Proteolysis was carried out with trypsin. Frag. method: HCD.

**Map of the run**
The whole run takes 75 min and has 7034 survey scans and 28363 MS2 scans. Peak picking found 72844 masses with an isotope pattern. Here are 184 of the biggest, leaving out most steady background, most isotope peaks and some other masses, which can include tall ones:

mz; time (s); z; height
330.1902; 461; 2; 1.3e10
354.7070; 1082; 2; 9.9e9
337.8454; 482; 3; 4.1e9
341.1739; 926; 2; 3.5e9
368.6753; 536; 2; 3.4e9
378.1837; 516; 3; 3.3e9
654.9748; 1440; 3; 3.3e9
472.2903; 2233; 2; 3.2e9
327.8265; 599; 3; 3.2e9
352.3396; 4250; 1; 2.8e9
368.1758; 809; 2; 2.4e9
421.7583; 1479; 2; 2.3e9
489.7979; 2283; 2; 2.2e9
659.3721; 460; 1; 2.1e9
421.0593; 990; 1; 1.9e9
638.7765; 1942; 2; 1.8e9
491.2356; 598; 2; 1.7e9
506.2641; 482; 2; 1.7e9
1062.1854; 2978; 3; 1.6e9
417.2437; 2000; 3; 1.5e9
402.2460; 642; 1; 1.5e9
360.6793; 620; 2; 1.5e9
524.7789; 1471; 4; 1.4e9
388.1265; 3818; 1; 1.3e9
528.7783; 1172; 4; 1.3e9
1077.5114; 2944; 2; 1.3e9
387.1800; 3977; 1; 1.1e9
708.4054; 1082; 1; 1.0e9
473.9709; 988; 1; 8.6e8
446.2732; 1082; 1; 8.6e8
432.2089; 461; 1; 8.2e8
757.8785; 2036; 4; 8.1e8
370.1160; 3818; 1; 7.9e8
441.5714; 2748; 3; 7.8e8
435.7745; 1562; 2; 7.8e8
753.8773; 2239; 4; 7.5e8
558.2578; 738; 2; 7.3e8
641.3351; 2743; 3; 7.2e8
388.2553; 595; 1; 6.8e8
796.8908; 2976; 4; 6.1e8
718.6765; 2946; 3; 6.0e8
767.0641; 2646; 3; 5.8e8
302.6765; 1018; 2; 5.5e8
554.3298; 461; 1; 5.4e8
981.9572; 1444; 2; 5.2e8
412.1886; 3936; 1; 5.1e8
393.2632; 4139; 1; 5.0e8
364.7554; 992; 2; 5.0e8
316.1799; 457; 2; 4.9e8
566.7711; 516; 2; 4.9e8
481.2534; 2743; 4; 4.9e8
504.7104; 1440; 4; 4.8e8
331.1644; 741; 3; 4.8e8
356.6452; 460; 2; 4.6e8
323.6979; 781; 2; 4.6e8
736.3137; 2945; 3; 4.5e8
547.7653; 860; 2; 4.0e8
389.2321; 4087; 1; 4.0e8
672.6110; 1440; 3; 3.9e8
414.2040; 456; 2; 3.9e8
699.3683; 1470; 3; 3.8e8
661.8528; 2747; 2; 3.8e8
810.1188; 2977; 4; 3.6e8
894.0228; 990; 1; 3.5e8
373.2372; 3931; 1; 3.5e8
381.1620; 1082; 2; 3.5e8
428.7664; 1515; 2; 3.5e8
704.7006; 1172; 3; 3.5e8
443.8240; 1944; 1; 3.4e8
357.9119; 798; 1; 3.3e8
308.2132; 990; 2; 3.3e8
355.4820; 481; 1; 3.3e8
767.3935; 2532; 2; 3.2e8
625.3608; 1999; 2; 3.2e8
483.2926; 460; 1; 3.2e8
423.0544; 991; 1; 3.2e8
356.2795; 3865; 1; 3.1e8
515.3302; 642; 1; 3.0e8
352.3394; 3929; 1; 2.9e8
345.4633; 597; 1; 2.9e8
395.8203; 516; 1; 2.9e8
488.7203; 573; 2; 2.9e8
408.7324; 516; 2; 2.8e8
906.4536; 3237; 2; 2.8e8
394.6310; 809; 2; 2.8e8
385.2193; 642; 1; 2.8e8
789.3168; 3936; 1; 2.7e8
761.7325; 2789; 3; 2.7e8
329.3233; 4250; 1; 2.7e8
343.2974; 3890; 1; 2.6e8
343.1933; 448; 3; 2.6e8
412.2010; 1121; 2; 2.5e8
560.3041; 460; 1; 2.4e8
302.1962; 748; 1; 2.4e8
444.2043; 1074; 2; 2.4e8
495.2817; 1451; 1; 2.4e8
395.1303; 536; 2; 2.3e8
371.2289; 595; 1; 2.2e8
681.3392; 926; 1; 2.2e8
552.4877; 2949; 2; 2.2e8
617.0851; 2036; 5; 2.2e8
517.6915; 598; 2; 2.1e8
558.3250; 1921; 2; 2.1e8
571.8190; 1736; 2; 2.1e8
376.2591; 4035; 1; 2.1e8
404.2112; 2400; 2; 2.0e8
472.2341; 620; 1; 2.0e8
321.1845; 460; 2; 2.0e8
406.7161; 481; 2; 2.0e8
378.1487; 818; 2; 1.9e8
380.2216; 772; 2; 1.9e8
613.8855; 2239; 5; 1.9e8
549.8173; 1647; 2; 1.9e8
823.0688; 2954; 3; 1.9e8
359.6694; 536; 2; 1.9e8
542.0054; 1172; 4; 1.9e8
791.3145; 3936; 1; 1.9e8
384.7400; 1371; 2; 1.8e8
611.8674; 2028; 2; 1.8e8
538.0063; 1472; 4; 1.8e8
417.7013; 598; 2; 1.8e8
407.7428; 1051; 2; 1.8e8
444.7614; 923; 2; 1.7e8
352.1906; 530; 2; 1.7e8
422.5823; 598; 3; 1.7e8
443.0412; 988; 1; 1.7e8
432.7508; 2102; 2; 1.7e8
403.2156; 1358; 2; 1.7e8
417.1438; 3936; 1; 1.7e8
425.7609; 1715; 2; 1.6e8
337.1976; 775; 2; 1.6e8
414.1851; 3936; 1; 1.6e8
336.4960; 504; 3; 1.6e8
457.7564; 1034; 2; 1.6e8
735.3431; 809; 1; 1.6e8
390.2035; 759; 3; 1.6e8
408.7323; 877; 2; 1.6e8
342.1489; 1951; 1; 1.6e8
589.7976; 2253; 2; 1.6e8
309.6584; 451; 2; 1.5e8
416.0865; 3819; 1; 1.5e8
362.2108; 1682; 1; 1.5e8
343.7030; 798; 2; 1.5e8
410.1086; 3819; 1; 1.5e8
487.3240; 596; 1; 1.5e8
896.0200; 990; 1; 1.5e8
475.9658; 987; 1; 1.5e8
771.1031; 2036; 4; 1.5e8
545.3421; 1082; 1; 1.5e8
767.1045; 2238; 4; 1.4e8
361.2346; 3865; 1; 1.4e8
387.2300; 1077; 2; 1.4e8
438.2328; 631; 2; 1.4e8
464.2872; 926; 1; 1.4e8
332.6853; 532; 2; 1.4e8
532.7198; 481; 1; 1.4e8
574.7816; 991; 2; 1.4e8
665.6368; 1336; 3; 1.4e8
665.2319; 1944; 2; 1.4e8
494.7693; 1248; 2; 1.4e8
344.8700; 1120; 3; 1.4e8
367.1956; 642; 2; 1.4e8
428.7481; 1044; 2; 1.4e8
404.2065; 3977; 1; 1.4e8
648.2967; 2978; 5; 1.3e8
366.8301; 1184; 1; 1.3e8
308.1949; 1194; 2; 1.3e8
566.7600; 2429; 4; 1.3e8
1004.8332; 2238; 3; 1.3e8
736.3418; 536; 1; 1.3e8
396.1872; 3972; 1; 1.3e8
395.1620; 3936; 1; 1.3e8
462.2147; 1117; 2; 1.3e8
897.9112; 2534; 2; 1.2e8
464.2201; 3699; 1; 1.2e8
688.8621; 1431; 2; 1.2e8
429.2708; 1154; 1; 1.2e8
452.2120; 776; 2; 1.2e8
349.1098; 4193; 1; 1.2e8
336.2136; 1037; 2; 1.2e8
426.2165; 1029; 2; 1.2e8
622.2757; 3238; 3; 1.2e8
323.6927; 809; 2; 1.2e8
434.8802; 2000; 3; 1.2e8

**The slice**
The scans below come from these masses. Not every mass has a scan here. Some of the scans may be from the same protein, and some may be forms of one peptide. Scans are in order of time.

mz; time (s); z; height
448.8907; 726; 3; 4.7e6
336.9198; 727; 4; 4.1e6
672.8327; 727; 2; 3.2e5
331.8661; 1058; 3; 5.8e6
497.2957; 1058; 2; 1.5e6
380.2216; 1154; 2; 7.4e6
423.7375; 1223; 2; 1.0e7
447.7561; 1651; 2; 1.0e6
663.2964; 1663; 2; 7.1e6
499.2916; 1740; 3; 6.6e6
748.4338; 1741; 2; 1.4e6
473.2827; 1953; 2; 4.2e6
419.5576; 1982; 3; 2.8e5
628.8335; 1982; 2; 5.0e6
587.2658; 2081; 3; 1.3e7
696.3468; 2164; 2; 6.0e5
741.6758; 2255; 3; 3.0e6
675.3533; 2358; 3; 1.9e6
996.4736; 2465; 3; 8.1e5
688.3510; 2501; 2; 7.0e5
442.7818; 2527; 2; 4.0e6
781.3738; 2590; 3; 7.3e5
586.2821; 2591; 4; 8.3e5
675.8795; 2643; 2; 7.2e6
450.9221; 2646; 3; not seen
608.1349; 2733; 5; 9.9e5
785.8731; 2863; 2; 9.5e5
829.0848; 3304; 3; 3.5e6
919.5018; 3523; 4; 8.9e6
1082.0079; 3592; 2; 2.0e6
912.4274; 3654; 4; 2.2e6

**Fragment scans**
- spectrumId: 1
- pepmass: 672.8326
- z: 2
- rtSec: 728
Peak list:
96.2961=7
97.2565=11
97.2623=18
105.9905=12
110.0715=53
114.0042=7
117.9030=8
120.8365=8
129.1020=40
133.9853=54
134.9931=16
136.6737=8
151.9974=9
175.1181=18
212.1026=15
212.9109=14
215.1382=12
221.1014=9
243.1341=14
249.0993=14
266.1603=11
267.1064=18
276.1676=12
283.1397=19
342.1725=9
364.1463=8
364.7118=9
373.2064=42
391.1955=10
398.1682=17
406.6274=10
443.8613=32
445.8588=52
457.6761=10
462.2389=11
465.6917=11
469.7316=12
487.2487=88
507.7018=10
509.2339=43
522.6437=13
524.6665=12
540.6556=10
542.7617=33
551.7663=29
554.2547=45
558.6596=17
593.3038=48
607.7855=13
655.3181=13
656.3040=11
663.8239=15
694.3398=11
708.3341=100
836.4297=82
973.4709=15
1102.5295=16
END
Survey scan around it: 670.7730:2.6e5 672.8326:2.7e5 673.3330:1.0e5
Proposed peptide: LEEHKDSVMTR 0.99
Fragment matches:
m/z 110.0715: Imm-H
m/z 175.1181: y1
m/z 215.1382: a2
m/z 243.1341: b2
m/z 249.0993: internal EH-H2O
m/z 266.1603: internal HK
m/z 267.1064: internal EH
m/z 276.1676: y2
m/z 469.7316: b8++
m/z 487.2487: y8++
m/z 509.2339: b4
m/z 542.7617: y9-H2O++
m/z 551.7663: y9++
m/z 593.3038: y5
m/z 607.7855: y10-NH3++
m/z 663.8239: precursor-H2O++
m/z 708.3341: y6
m/z 836.4297: y7
m/z 973.4709: y8
m/z 1102.5295: y9

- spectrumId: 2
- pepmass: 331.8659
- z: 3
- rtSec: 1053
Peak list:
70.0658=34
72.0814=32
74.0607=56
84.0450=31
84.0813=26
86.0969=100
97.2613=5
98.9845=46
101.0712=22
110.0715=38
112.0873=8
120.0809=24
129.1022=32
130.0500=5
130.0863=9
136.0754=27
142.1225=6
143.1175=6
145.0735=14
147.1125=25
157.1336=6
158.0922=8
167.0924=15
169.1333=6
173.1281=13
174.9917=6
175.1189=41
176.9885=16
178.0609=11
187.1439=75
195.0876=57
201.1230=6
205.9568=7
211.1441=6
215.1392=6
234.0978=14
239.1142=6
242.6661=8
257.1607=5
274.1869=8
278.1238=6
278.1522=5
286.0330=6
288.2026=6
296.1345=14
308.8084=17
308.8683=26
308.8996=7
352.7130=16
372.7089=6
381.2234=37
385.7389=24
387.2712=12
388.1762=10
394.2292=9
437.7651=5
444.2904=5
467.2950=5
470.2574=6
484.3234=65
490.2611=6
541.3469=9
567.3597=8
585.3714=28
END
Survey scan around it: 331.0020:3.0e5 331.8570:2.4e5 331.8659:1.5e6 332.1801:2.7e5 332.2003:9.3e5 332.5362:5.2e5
Proposed peptide: TIGHTPLVR 0.99
Fragment matches:
m/z 70.0658: Imm-P
m/z 72.0814: Imm-V
m/z 74.0607: a1
m/z 86.0969: Imm-L/I
m/z 110.0715: Imm-H
m/z 112.0873: Imm-R-NH3
m/z 158.0922: y1-NH3
m/z 167.0924: internal GH-CO
m/z 175.1189: y1
m/z 187.1439: a2
m/z 195.0876: internal GH
m/z 211.1441: internal PL
m/z 215.1392: b2
m/z 239.1142: internal HT
m/z 242.6661: y4++
m/z 257.1607: y2-NH3
m/z 274.1869: y2
m/z 278.1238: internal GHT-H2O
m/z 296.1345: internal GHT
m/z 352.7130: y6-H2O++
m/z 381.2234: y7-H2O++
m/z 387.2712: y3
m/z 437.7651: y8-H2O++
m/z 467.2950: y4-NH3
m/z 484.3234: y4
m/z 567.3597: y5-H2O
m/z 585.3714: y5

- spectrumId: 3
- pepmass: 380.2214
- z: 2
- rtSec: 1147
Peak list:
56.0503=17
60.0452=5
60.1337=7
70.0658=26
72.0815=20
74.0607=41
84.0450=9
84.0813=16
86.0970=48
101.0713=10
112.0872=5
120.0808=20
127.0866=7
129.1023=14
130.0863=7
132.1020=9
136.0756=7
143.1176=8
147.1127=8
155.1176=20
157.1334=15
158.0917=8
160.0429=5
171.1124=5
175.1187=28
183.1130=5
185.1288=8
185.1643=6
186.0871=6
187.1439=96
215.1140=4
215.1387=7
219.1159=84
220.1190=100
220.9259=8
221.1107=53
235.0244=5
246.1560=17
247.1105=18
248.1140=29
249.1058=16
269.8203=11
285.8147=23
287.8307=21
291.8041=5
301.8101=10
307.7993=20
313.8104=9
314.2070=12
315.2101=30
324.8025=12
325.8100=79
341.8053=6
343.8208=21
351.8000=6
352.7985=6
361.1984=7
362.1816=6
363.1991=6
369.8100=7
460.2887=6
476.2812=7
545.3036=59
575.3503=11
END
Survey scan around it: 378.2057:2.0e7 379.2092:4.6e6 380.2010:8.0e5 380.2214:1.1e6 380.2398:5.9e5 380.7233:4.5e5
Proposed peptide: TIGIEAR 0.85; else other 0.15
Fragment matches:
m/z 74.0607: a1
m/z 84.0450: Imm-E-H2O
m/z 86.0970: Imm-L/I
m/z 112.0872: Imm-R-NH3
m/z 158.0917: y1-NH3
m/z 175.1187: y1
m/z 187.1439: a2
m/z 215.1387: b2
m/z 246.1560: y2
m/z 545.3036: y5

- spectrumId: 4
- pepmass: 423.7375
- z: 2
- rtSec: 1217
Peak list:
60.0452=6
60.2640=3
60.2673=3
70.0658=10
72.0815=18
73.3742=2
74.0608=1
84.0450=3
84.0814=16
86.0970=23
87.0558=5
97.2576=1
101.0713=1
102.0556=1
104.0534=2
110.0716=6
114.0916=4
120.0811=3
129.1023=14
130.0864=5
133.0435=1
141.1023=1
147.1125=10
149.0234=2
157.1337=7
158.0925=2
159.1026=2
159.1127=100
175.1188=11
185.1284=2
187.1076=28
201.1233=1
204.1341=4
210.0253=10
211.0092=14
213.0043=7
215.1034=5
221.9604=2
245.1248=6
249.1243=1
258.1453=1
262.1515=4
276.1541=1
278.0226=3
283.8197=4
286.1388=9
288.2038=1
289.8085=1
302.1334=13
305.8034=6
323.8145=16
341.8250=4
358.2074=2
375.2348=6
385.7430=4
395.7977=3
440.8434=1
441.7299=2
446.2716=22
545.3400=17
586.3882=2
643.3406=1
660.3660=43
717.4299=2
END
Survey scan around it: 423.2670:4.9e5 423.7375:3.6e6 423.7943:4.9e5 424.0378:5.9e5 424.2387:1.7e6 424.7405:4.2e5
Proposed peptide: SVDVAISR 0.99
Fragment matches:
m/z 60.0452: a1
m/z 72.0815: Imm-V
m/z 86.0970: Imm-L/I
m/z 157.1337: internal AI-CO
m/z 158.0925: y1-NH3
m/z 159.1127: a2
m/z 175.1188: y1
m/z 185.1284: internal AI
m/z 187.1076: b2
m/z 201.1233: internal IS
m/z 215.1034: internal VD
m/z 245.1248: y2-NH3
m/z 262.1515: y2
m/z 286.1388: internal DVA
m/z 302.1334: b3
m/z 358.2074: y3-NH3
m/z 375.2348: y3
m/z 446.2716: y4
m/z 545.3400: y5
m/z 643.3406: y6-NH3
m/z 660.3660: y6

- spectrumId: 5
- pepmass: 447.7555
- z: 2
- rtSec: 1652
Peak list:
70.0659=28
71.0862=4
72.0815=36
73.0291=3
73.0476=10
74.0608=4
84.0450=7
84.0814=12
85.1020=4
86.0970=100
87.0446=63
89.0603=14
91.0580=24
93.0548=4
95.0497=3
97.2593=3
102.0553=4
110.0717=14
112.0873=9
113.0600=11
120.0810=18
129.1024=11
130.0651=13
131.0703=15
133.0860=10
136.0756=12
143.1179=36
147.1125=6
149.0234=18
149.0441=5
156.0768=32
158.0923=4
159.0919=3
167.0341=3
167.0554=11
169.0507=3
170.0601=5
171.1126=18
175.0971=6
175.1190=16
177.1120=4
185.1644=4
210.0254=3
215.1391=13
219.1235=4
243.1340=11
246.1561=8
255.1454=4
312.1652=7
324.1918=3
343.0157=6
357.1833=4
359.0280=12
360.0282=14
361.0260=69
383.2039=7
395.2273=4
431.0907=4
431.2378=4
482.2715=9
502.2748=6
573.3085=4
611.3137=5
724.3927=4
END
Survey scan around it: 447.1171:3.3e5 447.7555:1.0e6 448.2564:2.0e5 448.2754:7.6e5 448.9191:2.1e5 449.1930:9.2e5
Proposed peptide: AVLEVAGVH 0.95
Fragment matches:
m/z 72.0815: Imm-V
m/z 84.0450: Imm-E-H2O
m/z 86.0970: Imm-L/I
m/z 102.0553: Imm-E
m/z 110.0717: Imm-H
m/z 143.1179: a2
m/z 156.0768: y1
m/z 171.1126: b2
m/z 255.1454: y2
m/z 312.1652: y3
m/z 383.2039: y4
m/z 395.2273: b4-H2O
m/z 482.2715: y5
m/z 611.3137: y6
m/z 724.3927: y7

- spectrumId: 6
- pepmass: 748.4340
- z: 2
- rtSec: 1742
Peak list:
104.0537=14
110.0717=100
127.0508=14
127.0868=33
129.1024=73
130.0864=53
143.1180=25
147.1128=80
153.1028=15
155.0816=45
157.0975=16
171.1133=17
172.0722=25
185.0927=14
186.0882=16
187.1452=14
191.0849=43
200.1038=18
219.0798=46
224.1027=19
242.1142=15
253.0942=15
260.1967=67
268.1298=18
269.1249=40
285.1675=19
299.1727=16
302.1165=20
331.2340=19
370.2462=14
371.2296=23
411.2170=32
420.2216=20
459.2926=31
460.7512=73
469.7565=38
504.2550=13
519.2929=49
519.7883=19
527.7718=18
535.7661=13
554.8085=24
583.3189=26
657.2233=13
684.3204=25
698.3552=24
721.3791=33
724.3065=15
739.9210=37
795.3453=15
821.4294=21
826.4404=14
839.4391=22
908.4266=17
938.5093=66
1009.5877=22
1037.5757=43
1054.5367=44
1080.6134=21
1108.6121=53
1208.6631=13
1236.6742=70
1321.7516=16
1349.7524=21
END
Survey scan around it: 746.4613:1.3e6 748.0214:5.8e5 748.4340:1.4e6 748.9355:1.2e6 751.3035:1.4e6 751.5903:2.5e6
Proposed peptide: RQPAVAESVVAQIK 0.99
Fragment matches:
m/z 129.1024: y1-H2O
m/z 130.0864: y1-NH3
m/z 143.1180: internal AV-CO
m/z 147.1128: y1
m/z 171.1133: internal AV
m/z 200.1038: internal AQ
m/z 260.1967: y2
m/z 285.1675: b2
m/z 299.1727: internal VAQ
m/z 370.2462: y3-H2O
m/z 371.2296: y3-NH3
m/z 411.2170: b8-H2O++
m/z 420.2216: b8++
m/z 459.2926: y4
m/z 460.7512: b9-H2O++
m/z 469.7565: b9++
m/z 519.2929: b10++
m/z 554.8085: b11++
m/z 739.9210: precursor-NH3++
m/z 821.4294: b8-H2O
m/z 839.4391: b8
m/z 938.5093: b9
m/z 1037.5757: b10
m/z 1080.6134: a11
m/z 1108.6121: b11
m/z 1236.6742: b12
m/z 1321.7516: y13-H2O
m/z 1349.7524: b13

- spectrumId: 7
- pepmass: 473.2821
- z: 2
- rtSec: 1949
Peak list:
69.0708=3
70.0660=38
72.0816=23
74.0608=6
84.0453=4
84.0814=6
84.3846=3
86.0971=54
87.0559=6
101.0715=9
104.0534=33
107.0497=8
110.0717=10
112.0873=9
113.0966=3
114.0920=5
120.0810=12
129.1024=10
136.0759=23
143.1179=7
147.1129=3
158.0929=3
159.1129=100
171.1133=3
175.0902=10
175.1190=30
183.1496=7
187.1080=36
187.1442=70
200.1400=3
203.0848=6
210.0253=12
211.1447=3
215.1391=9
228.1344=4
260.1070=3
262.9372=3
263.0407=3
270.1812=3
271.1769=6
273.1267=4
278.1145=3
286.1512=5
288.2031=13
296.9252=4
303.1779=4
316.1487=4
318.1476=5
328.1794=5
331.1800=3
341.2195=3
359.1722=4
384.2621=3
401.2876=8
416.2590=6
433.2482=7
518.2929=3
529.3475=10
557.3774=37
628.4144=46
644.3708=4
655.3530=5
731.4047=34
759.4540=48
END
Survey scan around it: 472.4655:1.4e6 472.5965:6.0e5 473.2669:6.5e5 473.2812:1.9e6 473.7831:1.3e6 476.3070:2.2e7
Proposed peptide: SVMAGVIIR 0.99
Fragment matches:
m/z 72.0816: Imm-V
m/z 86.0971: Imm-L/I
m/z 104.0534: Imm-M
m/z 112.0873: Imm-R-NH3
m/z 158.0929: y1-NH3
m/z 159.1129: a2
m/z 175.0902: internal MA-CO
m/z 175.1190: y1
m/z 187.1080: b2
m/z 203.0848: internal MA
m/z 228.1344: internal AGV
m/z 260.1070: internal MAG
m/z 270.1812: internal GVI
m/z 271.1769: y2-NH3
m/z 288.2031: y2
m/z 318.1476: b3
m/z 341.2195: internal AGVI
m/z 359.1722: internal VMAG
m/z 384.2621: y3-NH3
m/z 401.2876: y3
m/z 557.3774: y5
m/z 628.4144: y6
m/z 759.4540: y7

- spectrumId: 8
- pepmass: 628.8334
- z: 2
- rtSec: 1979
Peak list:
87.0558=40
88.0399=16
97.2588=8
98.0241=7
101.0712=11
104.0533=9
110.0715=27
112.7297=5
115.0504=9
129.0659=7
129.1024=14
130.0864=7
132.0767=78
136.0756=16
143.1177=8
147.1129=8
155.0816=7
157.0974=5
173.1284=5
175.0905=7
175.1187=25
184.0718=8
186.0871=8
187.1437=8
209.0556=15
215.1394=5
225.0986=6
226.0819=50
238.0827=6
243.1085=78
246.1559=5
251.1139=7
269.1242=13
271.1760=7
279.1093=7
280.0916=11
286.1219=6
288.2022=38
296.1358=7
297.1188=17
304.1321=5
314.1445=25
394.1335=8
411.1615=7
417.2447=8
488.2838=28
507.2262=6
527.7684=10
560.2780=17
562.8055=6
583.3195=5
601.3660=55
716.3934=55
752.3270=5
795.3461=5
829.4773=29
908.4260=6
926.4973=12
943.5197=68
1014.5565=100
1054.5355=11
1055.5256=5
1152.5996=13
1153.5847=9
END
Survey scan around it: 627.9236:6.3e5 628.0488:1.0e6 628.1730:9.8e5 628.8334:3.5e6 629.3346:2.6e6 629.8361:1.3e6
Proposed peptide: NQANLDLAEIR 0.99
Fragment matches:
m/z 87.0558: a1
m/z 88.0399: Imm-D
m/z 101.0712: Imm-Q
m/z 175.1187: y1
m/z 186.0871: internal AN
m/z 225.0986: b2-H2O
m/z 226.0819: b2-NH3
m/z 243.1085: b2
m/z 271.1760: y2-NH3
m/z 288.2022: y2
m/z 296.1358: b3-H2O
m/z 297.1188: b3-NH3
m/z 314.1445: b3
m/z 411.1615: b4-NH3
m/z 417.2447: y3
m/z 488.2838: y4
m/z 562.8055: y10-H2O++
m/z 601.3660: y5
m/z 716.3934: y6
m/z 829.4773: y7
m/z 926.4973: y8-NH3
m/z 943.5197: y8
m/z 1014.5565: y9

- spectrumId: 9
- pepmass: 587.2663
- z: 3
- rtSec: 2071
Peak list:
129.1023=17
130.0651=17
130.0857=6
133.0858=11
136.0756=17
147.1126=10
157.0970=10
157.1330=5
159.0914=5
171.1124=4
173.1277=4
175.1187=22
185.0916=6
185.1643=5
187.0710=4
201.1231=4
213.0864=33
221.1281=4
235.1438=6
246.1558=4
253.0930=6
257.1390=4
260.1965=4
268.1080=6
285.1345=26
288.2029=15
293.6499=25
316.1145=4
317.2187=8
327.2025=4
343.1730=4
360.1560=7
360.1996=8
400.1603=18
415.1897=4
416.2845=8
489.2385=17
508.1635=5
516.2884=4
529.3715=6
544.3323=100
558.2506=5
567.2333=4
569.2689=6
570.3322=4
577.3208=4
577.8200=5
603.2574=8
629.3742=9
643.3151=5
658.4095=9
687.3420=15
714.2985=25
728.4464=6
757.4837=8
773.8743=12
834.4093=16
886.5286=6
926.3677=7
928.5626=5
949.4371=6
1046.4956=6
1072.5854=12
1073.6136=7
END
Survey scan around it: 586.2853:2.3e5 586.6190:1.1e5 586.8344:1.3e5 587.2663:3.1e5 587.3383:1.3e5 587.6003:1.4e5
Proposed peptide: unassigned

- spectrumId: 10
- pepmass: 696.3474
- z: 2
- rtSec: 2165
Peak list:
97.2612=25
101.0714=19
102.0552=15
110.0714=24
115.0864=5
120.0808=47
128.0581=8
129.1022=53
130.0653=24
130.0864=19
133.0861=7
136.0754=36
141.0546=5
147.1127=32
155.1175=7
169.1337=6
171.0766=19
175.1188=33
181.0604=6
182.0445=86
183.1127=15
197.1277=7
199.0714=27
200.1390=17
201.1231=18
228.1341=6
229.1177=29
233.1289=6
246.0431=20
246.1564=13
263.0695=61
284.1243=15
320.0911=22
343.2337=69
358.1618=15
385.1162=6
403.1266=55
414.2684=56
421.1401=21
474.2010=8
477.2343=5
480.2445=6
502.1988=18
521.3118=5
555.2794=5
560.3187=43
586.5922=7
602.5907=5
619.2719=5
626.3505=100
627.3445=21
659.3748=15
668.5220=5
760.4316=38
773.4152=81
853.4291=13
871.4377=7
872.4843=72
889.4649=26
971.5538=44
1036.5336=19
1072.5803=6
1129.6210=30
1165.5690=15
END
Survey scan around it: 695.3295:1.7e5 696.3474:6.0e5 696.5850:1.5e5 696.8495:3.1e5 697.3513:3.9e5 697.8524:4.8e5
Proposed peptide: DM(ox)GTVVFPDAPVK 0.99
Fragment matches:
m/z 120.0808: Imm-F
m/z 129.1022: y1-H2O
m/z 130.0864: y1-NH3
m/z 147.1127: y1
m/z 169.1337: internal PV-CO
m/z 183.1127: internal TV-H2O
m/z 197.1277: internal PV
m/z 199.0714: b2-CH4SO
m/z 201.1231: internal TV
m/z 263.0695: b2
m/z 284.1243: internal PDA
m/z 320.0911: b3
m/z 343.2337: y3
m/z 403.1266: b4-H2O
m/z 414.2684: y4
m/z 421.1401: b4
m/z 480.2445: internal PDAPV
m/z 502.1988: b5-H2O
m/z 555.2794: b6-CH4SO
m/z 619.2719: b6
m/z 626.3505: y6
m/z 773.4152: y7
m/z 872.4843: y8
m/z 971.5538: y9
m/z 1129.6210: y11

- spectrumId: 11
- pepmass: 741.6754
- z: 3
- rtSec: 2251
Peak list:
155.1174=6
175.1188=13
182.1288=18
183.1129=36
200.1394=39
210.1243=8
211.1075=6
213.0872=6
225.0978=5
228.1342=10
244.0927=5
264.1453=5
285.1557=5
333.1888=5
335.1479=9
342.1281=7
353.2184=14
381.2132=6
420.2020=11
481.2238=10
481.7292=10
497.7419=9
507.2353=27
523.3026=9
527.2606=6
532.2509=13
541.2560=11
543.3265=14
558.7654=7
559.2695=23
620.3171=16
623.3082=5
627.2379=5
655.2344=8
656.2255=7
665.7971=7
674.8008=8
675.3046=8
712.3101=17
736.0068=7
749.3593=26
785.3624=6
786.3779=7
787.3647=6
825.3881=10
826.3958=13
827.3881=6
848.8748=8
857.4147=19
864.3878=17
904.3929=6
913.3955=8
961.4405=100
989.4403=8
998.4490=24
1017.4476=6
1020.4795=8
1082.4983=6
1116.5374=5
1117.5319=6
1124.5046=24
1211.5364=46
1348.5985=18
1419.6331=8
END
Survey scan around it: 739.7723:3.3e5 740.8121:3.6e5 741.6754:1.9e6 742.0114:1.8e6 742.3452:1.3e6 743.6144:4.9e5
Proposed peptide: unknown

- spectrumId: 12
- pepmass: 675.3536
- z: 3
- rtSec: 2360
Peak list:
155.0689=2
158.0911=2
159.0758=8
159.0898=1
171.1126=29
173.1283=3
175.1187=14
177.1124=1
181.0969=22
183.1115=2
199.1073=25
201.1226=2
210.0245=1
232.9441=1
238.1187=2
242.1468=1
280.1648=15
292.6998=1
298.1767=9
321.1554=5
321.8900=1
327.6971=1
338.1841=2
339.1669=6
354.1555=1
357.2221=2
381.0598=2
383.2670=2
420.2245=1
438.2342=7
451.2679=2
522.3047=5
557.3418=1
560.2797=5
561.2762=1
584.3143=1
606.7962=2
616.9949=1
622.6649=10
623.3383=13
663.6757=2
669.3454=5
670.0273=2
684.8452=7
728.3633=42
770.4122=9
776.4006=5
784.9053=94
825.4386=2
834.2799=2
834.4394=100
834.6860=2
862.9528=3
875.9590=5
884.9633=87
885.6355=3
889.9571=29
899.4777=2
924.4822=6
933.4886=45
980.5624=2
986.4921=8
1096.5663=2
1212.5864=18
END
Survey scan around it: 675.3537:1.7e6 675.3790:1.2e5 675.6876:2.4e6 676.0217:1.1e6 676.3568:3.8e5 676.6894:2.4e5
Proposed peptide: unidentified

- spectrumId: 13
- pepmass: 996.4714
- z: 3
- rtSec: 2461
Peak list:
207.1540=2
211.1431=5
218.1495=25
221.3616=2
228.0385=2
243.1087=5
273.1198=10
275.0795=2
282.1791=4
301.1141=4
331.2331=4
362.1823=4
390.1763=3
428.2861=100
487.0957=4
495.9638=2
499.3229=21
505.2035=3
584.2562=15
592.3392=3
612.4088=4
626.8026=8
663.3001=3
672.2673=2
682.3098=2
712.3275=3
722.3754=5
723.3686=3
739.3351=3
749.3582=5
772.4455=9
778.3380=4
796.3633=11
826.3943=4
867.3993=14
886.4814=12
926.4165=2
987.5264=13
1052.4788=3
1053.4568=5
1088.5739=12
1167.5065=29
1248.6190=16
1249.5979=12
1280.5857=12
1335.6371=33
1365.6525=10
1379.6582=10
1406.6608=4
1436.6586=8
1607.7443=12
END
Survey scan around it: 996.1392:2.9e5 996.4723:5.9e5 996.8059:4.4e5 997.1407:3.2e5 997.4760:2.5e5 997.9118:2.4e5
Proposed peptide: ANFDKYEGQDIVSNASC(cam)TTNC(cam)LAPLAK 0.98
Fragment matches:
m/z 211.1431: internal PL
m/z 218.1495: y2
m/z 273.1198: internal SNA
m/z 275.0795: internal NC(cam)
m/z 282.1791: internal LAP
m/z 301.1141: internal GQD
m/z 331.2331: y3
m/z 428.2861: y4
m/z 499.3229: y5
m/z 612.4088: y6
m/z 682.3098: b12-NH3++
m/z 739.3351: b6
m/z 772.4455: y7
m/z 886.4814: y8
m/z 987.5264: y9
m/z 1053.4568: b9
m/z 1088.5739: y10
m/z 1248.6190: y11
m/z 1335.6371: y12
m/z 1406.6608: y13
m/z 1607.7443: y15

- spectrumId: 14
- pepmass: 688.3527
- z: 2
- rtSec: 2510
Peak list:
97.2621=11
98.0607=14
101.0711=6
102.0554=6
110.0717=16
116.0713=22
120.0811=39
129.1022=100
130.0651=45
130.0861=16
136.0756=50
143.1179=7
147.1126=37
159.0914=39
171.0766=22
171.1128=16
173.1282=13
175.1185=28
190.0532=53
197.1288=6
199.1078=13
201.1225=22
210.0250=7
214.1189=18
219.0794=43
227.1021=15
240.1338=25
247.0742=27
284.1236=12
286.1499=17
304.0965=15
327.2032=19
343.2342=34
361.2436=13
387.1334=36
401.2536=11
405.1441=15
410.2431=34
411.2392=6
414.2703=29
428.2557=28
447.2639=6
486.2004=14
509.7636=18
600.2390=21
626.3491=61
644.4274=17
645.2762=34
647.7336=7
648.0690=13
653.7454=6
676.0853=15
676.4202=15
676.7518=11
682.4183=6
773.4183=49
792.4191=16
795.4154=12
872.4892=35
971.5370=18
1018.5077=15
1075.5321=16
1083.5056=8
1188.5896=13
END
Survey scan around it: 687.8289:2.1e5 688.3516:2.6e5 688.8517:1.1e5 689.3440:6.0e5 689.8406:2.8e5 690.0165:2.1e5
Compared with scan 10, the neutral mass is about 15.99 Da lighter. Shared peaks include scan 10's y1, y3, y4, y6, y7 and y8. Shifted by that mass: that scan's b2 to 247.0742, b3 to 304.0965, b4 to 405.1441.
Proposed peptide: DMGTVVFPDAPVK 0.99
Fragment matches:
m/z 120.0811: Imm-F
m/z 129.1022: y1-H2O
m/z 130.0861: y1-NH3
m/z 147.1126: y1
m/z 219.0794: a2
m/z 247.0742: b2
m/z 284.1236: internal PDA
m/z 304.0965: b3
m/z 343.2342: y3
m/z 387.1334: b4-H2O
m/z 405.1441: b4
m/z 414.2703: y4
m/z 486.2004: b5-H2O
m/z 626.3491: y6
m/z 773.4183: y7
m/z 872.4892: y8

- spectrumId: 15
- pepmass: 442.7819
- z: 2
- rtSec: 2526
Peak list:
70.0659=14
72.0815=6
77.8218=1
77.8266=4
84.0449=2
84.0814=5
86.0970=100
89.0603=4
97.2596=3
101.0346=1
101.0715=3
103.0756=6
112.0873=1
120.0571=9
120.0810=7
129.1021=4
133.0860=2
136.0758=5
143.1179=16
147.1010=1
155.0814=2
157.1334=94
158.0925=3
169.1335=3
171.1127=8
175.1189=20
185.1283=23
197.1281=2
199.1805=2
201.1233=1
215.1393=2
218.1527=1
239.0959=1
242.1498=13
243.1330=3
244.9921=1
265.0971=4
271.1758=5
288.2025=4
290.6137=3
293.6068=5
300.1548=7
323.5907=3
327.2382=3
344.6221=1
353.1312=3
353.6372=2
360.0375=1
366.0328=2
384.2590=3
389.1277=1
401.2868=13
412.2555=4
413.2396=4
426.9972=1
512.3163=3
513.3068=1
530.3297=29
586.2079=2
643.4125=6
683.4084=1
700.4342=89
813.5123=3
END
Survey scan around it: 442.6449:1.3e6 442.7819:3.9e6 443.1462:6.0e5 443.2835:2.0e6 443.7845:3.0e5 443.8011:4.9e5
Proposed peptide: ALGIELLR 0.99
Fragment matches:
m/z 84.0449: Imm-E-H2O
m/z 86.0970: Imm-L/I
m/z 112.0873: Imm-R-NH3
m/z 143.1179: internal LG-CO
m/z 157.1334: a2
m/z 158.0925: y1-NH3
m/z 171.1127: internal LG
m/z 175.1189: y1
m/z 185.1283: b2
m/z 215.1393: internal IE-CO
m/z 242.1498: b3
m/z 243.1330: internal IE
m/z 271.1758: y2-NH3
m/z 288.2025: y2
m/z 300.1548: internal GIE
m/z 384.2590: y3-NH3
m/z 401.2868: y3
m/z 413.2396: internal LGIE
m/z 512.3163: y4-H2O
m/z 513.3068: y4-NH3
m/z 530.3297: y4
m/z 643.4125: y5
m/z 683.4084: y6-NH3
m/z 700.4342: y6
m/z 813.5123: y7

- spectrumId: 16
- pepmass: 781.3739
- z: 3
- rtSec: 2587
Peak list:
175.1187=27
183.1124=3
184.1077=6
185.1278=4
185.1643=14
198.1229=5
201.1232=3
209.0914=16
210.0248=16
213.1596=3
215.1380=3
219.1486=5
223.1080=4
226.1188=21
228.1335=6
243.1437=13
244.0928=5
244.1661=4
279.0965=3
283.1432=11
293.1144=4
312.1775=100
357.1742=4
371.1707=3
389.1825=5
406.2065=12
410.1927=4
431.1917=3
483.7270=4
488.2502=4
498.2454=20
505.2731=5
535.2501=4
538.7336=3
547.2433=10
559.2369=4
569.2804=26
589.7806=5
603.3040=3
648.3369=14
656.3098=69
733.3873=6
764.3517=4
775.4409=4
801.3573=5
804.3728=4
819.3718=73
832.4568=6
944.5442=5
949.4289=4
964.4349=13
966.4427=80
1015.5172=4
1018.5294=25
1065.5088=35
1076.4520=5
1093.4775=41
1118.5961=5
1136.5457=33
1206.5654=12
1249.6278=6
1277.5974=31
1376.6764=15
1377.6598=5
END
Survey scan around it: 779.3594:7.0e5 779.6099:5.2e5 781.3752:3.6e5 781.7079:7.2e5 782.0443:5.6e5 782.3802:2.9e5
Proposed peptide: NKYELSDNELAVFYSAADHR 0.99
Fragment matches:
m/z 175.1187: y1
m/z 183.1124: internal LS-H2O
m/z 185.1278: internal LA
m/z 201.1232: internal LS
m/z 226.1188: b2-NH3
m/z 243.1437: b2
m/z 244.0928: internal NE
m/z 293.1144: internal YE
m/z 312.1775: y2
m/z 357.1742: internal NEL
m/z 389.1825: b3-NH3
m/z 406.2065: b3
m/z 410.1927: y7++
m/z 483.7270: y8++
m/z 498.2454: y4
m/z 535.2501: b4
m/z 538.7336: b9-NH3++
m/z 547.2433: b9++
m/z 569.2804: y5
m/z 648.3369: b5
m/z 656.3098: y6
m/z 801.3573: y7-H2O
m/z 804.3728: y14++
m/z 819.3718: y7
m/z 964.4349: b8
m/z 966.4427: y8
m/z 1065.5088: y9
m/z 1076.4520: b9-NH3
m/z 1093.4775: b9
m/z 1136.5457: y10
m/z 1206.5654: b10
m/z 1249.6278: y11
m/z 1277.5974: b11
m/z 1376.6764: b12

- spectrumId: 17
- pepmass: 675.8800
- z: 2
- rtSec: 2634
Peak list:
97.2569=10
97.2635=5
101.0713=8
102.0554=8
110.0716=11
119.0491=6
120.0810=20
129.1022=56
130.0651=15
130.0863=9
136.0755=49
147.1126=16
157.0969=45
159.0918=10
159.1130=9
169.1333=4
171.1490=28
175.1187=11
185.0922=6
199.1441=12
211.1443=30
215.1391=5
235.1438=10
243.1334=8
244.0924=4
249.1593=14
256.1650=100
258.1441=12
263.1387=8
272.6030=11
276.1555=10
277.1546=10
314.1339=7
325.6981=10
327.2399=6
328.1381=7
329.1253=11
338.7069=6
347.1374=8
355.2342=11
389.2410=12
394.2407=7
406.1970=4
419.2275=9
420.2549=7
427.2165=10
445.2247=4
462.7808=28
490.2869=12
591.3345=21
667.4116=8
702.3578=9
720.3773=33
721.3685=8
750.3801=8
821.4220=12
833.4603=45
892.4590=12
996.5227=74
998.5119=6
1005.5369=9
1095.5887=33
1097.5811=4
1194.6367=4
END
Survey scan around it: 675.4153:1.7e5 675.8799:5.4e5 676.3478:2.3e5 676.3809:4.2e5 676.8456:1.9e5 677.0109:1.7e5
Proposed peptide: GVVVYLETTIEK 0.99
Fragment matches:
m/z 102.0554: Imm-E
m/z 129.1022: a2
m/z 130.0863: y1-NH3
m/z 136.0755: Imm-Y
m/z 147.1126: y1
m/z 157.0969: b2
m/z 171.1490: internal VV-CO
m/z 199.1441: internal VV
m/z 215.1391: internal TI
m/z 235.1438: internal VY-CO
m/z 243.1334: internal LE
m/z 249.1593: internal YL-CO
m/z 256.1650: b3
m/z 258.1441: y2-H2O
m/z 263.1387: internal VY
m/z 276.1555: y2
m/z 277.1546: internal YL
m/z 327.2399: a4
m/z 355.2342: b4
m/z 389.2410: y3
m/z 406.1970: internal YLE
m/z 490.2869: y4
m/z 591.3345: y5
m/z 720.3773: y6
m/z 833.4603: y7
m/z 996.5227: y8
m/z 1095.5887: y9

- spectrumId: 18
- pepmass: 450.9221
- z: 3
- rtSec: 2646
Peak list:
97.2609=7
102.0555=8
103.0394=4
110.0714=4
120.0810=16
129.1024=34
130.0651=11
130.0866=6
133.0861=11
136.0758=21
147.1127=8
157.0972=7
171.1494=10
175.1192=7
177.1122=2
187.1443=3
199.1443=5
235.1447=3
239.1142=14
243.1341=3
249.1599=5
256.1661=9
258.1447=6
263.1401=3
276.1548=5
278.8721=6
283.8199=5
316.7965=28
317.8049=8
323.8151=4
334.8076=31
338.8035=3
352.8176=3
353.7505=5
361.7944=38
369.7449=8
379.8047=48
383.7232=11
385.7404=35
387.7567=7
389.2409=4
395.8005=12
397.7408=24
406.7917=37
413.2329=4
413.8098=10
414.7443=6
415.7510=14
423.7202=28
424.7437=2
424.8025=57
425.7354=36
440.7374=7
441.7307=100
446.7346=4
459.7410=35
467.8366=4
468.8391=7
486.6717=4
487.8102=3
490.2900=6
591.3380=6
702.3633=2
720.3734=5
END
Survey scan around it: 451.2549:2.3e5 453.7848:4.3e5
Same neutral mass as scan 17, in a different charge state and at about the same time. Shared peaks include scan 17's b2, b3, y1, y2, y3, y4, y5 and y6.
Proposed peptide: GVVVYLETTIEK 0.90
Fragment matches:
m/z 102.0555: Imm-E
m/z 129.1024: a2
m/z 130.0866: y1-NH3
m/z 136.0758: Imm-Y
m/z 147.1127: y1
m/z 157.0972: b2
m/z 256.1661: b3
m/z 258.1447: y2-H2O
m/z 276.1548: y2
m/z 389.2409: y3
m/z 490.2900: y4
m/z 591.3380: y5
m/z 702.3633: y6-H2O
m/z 720.3734: y6

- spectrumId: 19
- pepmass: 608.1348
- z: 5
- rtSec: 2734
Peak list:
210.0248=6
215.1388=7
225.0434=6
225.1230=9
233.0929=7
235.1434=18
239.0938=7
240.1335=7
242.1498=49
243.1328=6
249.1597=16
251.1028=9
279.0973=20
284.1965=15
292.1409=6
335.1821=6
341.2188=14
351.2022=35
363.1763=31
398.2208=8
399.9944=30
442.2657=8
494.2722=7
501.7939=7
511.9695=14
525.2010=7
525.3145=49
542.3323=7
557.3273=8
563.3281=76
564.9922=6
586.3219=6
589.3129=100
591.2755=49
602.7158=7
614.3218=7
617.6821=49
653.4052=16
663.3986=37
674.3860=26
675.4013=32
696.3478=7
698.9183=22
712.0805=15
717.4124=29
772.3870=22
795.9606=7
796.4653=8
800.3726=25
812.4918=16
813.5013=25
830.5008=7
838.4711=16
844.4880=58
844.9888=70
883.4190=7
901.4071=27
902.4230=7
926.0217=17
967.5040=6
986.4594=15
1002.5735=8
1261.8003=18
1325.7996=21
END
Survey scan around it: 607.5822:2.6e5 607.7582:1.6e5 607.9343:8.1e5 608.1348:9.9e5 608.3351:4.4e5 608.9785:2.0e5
Proposed peptide: IQVTGSEGELGIYPGHAPLLTAIKPGM(ox)IR isolated at M+2 0.80; else IQVTGSEGELGIYPGHAPLLTAIKP(ox)GMIR isolated at M+2 0.20
The fragments leave the site open.
Fragment matches (best match):
m/z 215.1388: internal LT
m/z 225.1230: b2-NH3
m/z 242.1498: b2
m/z 243.1328: internal EL
m/z 284.1965: internal LGI
m/z 292.1409: internal PGH
m/z 341.2188: b3
m/z 363.1763: internal PGHA
m/z 442.2657: b4
m/z 501.7939: y9++
m/z 511.9695: y14+++
m/z 525.3145: y5-CH4SO
m/z 563.3281: y16+++
m/z 586.3219: b6
m/z 589.3129: y5
m/z 617.6821: y17+++
m/z 653.4052: y6-CH4SO
m/z 663.3986: y12++
m/z 674.3860: y19+++
m/z 698.9183: y13++
m/z 712.0805: y20+++
m/z 717.4124: y6
m/z 772.3870: b8
m/z 795.9606: y15++
m/z 796.4653: y15++ isotope
m/z 812.4918: y16-CH4SO++
m/z 830.5008: y7
m/z 844.4880: y16++
m/z 844.9888: y16++ isotope
m/z 883.4190: b9-H2O
m/z 926.0217: y17++
m/z 1002.5735: y9
m/z 1261.8003: y12-CH4SO
m/z 1325.7996: y12

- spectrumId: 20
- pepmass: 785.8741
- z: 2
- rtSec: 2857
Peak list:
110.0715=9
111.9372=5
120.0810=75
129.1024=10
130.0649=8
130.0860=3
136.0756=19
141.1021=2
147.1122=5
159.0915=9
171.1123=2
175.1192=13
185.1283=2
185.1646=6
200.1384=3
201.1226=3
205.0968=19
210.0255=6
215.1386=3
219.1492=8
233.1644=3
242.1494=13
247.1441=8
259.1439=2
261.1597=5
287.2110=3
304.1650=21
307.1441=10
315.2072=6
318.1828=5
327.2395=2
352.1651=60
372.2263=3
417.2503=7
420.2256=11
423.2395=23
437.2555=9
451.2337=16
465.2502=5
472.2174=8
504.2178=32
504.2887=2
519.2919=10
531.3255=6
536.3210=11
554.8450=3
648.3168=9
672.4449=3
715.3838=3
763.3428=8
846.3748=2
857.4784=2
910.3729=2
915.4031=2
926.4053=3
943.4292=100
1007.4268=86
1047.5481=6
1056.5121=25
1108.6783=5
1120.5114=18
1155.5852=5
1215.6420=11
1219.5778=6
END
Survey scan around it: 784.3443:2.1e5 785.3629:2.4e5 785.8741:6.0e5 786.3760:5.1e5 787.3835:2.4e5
Proposed peptide: FGFVLPM(ox)DEC(cam)LAR 0.99
Fragment matches:
m/z 120.0810: Imm-F
m/z 175.1192: y1
m/z 185.1283: internal LA
m/z 205.0968: b2
m/z 219.1492: internal FV-CO
m/z 247.1441: internal FV
m/z 304.1650: internal GFV
m/z 352.1651: b3
m/z 417.2503: internal GFVL
m/z 423.2395: a4
m/z 451.2337: b4
m/z 472.2174: y8-CH4SO++
m/z 504.2178: y8++
m/z 648.3168: y5
m/z 763.3428: y6
m/z 846.3748: y7-CH4SO
m/z 910.3729: y7
m/z 943.4292: y8-CH4SO
m/z 1007.4268: y8
m/z 1056.5121: y9-CH4SO
m/z 1120.5114: y9
m/z 1155.5852: y10-CH4SO
m/z 1219.5778: y10

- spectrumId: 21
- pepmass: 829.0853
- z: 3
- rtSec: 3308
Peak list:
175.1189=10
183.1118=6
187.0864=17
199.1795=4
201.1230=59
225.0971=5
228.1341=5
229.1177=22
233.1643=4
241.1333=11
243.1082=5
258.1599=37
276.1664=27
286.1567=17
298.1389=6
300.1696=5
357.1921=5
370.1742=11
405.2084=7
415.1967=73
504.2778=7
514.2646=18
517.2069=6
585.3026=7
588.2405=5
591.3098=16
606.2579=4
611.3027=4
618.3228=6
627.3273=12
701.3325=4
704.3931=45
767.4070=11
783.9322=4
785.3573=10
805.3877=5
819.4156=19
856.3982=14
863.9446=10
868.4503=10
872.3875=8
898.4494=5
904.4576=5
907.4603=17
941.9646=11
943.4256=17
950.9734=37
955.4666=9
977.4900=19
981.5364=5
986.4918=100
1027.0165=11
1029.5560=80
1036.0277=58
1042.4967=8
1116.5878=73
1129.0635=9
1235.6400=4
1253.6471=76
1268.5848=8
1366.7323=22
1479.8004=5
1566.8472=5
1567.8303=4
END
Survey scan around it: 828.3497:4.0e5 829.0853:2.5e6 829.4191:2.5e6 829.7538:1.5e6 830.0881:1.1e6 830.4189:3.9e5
Proposed peptide: DLWVASSC(cam)SLLHSPIDLSVETR 0.99
Fragment matches:
m/z 175.1189: y1
m/z 201.1230: a2
m/z 225.0971: internal HS
m/z 229.1177: b2
m/z 258.1599: internal WV-CO
m/z 276.1664: y2
m/z 286.1567: internal WV
m/z 300.1696: internal LW
m/z 357.1921: internal WVA
m/z 405.2084: y3
m/z 415.1967: b3
m/z 504.2778: y4
m/z 514.2646: b4
m/z 585.3026: b5
m/z 591.3098: y5
m/z 618.3228: y11-H2O++
m/z 627.3273: y11++
m/z 704.3931: y6
m/z 783.9322: y14++
m/z 819.4156: y7
m/z 863.9446: y15++
m/z 898.4494: y16-H2O++
m/z 907.4603: y16++
m/z 941.9646: y17-H2O++
m/z 950.9734: y17++
m/z 977.4900: y18-H2O++
m/z 986.4918: y18++
m/z 1027.0165: y19-H2O++
m/z 1029.5560: y9
m/z 1036.0277: y19++
m/z 1116.5878: y10
m/z 1129.0635: y20++
m/z 1235.6400: y11-H2O
m/z 1253.6471: y11
m/z 1366.7323: y12
m/z 1566.8472: y14

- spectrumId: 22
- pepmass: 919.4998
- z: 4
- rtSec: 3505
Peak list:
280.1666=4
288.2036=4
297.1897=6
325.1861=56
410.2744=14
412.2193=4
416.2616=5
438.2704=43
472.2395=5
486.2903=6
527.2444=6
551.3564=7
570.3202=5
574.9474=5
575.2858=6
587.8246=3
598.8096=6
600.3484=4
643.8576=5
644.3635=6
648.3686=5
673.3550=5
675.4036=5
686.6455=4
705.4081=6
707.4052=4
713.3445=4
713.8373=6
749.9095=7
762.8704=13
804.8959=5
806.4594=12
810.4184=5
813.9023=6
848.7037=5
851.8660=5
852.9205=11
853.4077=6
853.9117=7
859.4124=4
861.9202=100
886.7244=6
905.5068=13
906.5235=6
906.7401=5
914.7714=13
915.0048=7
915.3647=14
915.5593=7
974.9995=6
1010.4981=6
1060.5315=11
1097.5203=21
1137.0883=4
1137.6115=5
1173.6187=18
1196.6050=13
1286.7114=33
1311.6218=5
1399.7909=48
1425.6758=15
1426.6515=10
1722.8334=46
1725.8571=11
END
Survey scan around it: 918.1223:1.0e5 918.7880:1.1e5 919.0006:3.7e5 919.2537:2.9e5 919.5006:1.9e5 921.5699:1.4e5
Proposed peptide: DISPQAPTHILIIPNTLIPTVNDVTAEHEQALGR isolated at M+1 0.55; else other 0.45
Fragment matches:
m/z 416.2616: y4
m/z 643.8576: b12++
m/z 644.3635: b12++ isotope
m/z 673.3550: y6
m/z 810.4184: y7
m/z 1010.4981: y9
m/z 1060.5315: b10
m/z 1173.6187: b11
m/z 1286.7114: b12
m/z 1399.7909: b13

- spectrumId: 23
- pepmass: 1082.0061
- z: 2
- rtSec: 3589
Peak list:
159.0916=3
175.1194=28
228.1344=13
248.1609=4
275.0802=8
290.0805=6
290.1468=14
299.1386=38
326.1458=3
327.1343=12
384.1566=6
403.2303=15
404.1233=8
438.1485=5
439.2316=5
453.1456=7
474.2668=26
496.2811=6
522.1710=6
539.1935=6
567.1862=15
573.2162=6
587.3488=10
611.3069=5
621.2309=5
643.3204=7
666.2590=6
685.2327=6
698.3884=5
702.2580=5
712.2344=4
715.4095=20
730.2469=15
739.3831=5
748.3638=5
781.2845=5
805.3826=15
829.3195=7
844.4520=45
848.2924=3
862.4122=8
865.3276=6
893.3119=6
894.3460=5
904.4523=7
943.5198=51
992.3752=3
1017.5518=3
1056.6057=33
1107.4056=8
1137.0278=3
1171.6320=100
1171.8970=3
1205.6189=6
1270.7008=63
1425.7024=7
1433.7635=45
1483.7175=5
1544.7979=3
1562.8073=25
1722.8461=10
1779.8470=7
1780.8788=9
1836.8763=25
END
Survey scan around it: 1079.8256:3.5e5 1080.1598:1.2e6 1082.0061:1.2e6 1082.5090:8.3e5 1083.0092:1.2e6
Proposed peptide: no confident match

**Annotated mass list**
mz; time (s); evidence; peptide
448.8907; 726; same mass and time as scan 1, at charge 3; LEEHKDSVMTR
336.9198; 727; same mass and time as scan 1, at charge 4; LEEHKDSVMTR
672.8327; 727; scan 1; LEEHKDSVMTR
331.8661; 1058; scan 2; TIGHTPLVR
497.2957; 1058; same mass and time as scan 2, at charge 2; TIGHTPLVR
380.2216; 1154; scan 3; TIGIEAR
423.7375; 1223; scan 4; SVDVAISR
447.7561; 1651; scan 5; AVLEVAGVH
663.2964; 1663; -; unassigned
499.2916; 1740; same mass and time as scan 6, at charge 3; RQPAVAESVVAQIK
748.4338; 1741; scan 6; RQPAVAESVVAQIK
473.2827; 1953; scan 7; SVMAGVIIR
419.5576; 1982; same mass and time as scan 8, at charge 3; NQANLDLAEIR
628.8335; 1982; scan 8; NQANLDLAEIR
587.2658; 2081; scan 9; unassigned
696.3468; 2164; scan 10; DM(ox)GTVVFPDAPVK
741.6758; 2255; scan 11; unassigned
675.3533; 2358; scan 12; unassigned
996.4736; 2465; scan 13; ANFDKYEGQDIVSNASC(cam)TTNC(cam)LAPLAK
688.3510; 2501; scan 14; DMGTVVFPDAPVK
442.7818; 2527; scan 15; ALGIELLR
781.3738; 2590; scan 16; NKYELSDNELAVFYSAADHR
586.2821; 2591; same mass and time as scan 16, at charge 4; NKYELSDNELAVFYSAADHR
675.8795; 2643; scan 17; GVVVYLETTIEK
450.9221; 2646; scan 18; GVVVYLETTIEK
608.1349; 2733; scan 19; IQVTGSEGELGIYPGHAPLLTAIKPGM(ox)IR isolated at M+2 (site uncertain)
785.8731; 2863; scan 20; FGFVLPM(ox)DEC(cam)LAR
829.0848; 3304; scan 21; DLWVASSC(cam)SLLHSPIDLSVETR
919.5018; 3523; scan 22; DISPQAPTHILIIPNTLIPTVNDVTAEHEQALGR isolated at M+1 (uncertain)
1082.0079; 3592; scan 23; unassigned
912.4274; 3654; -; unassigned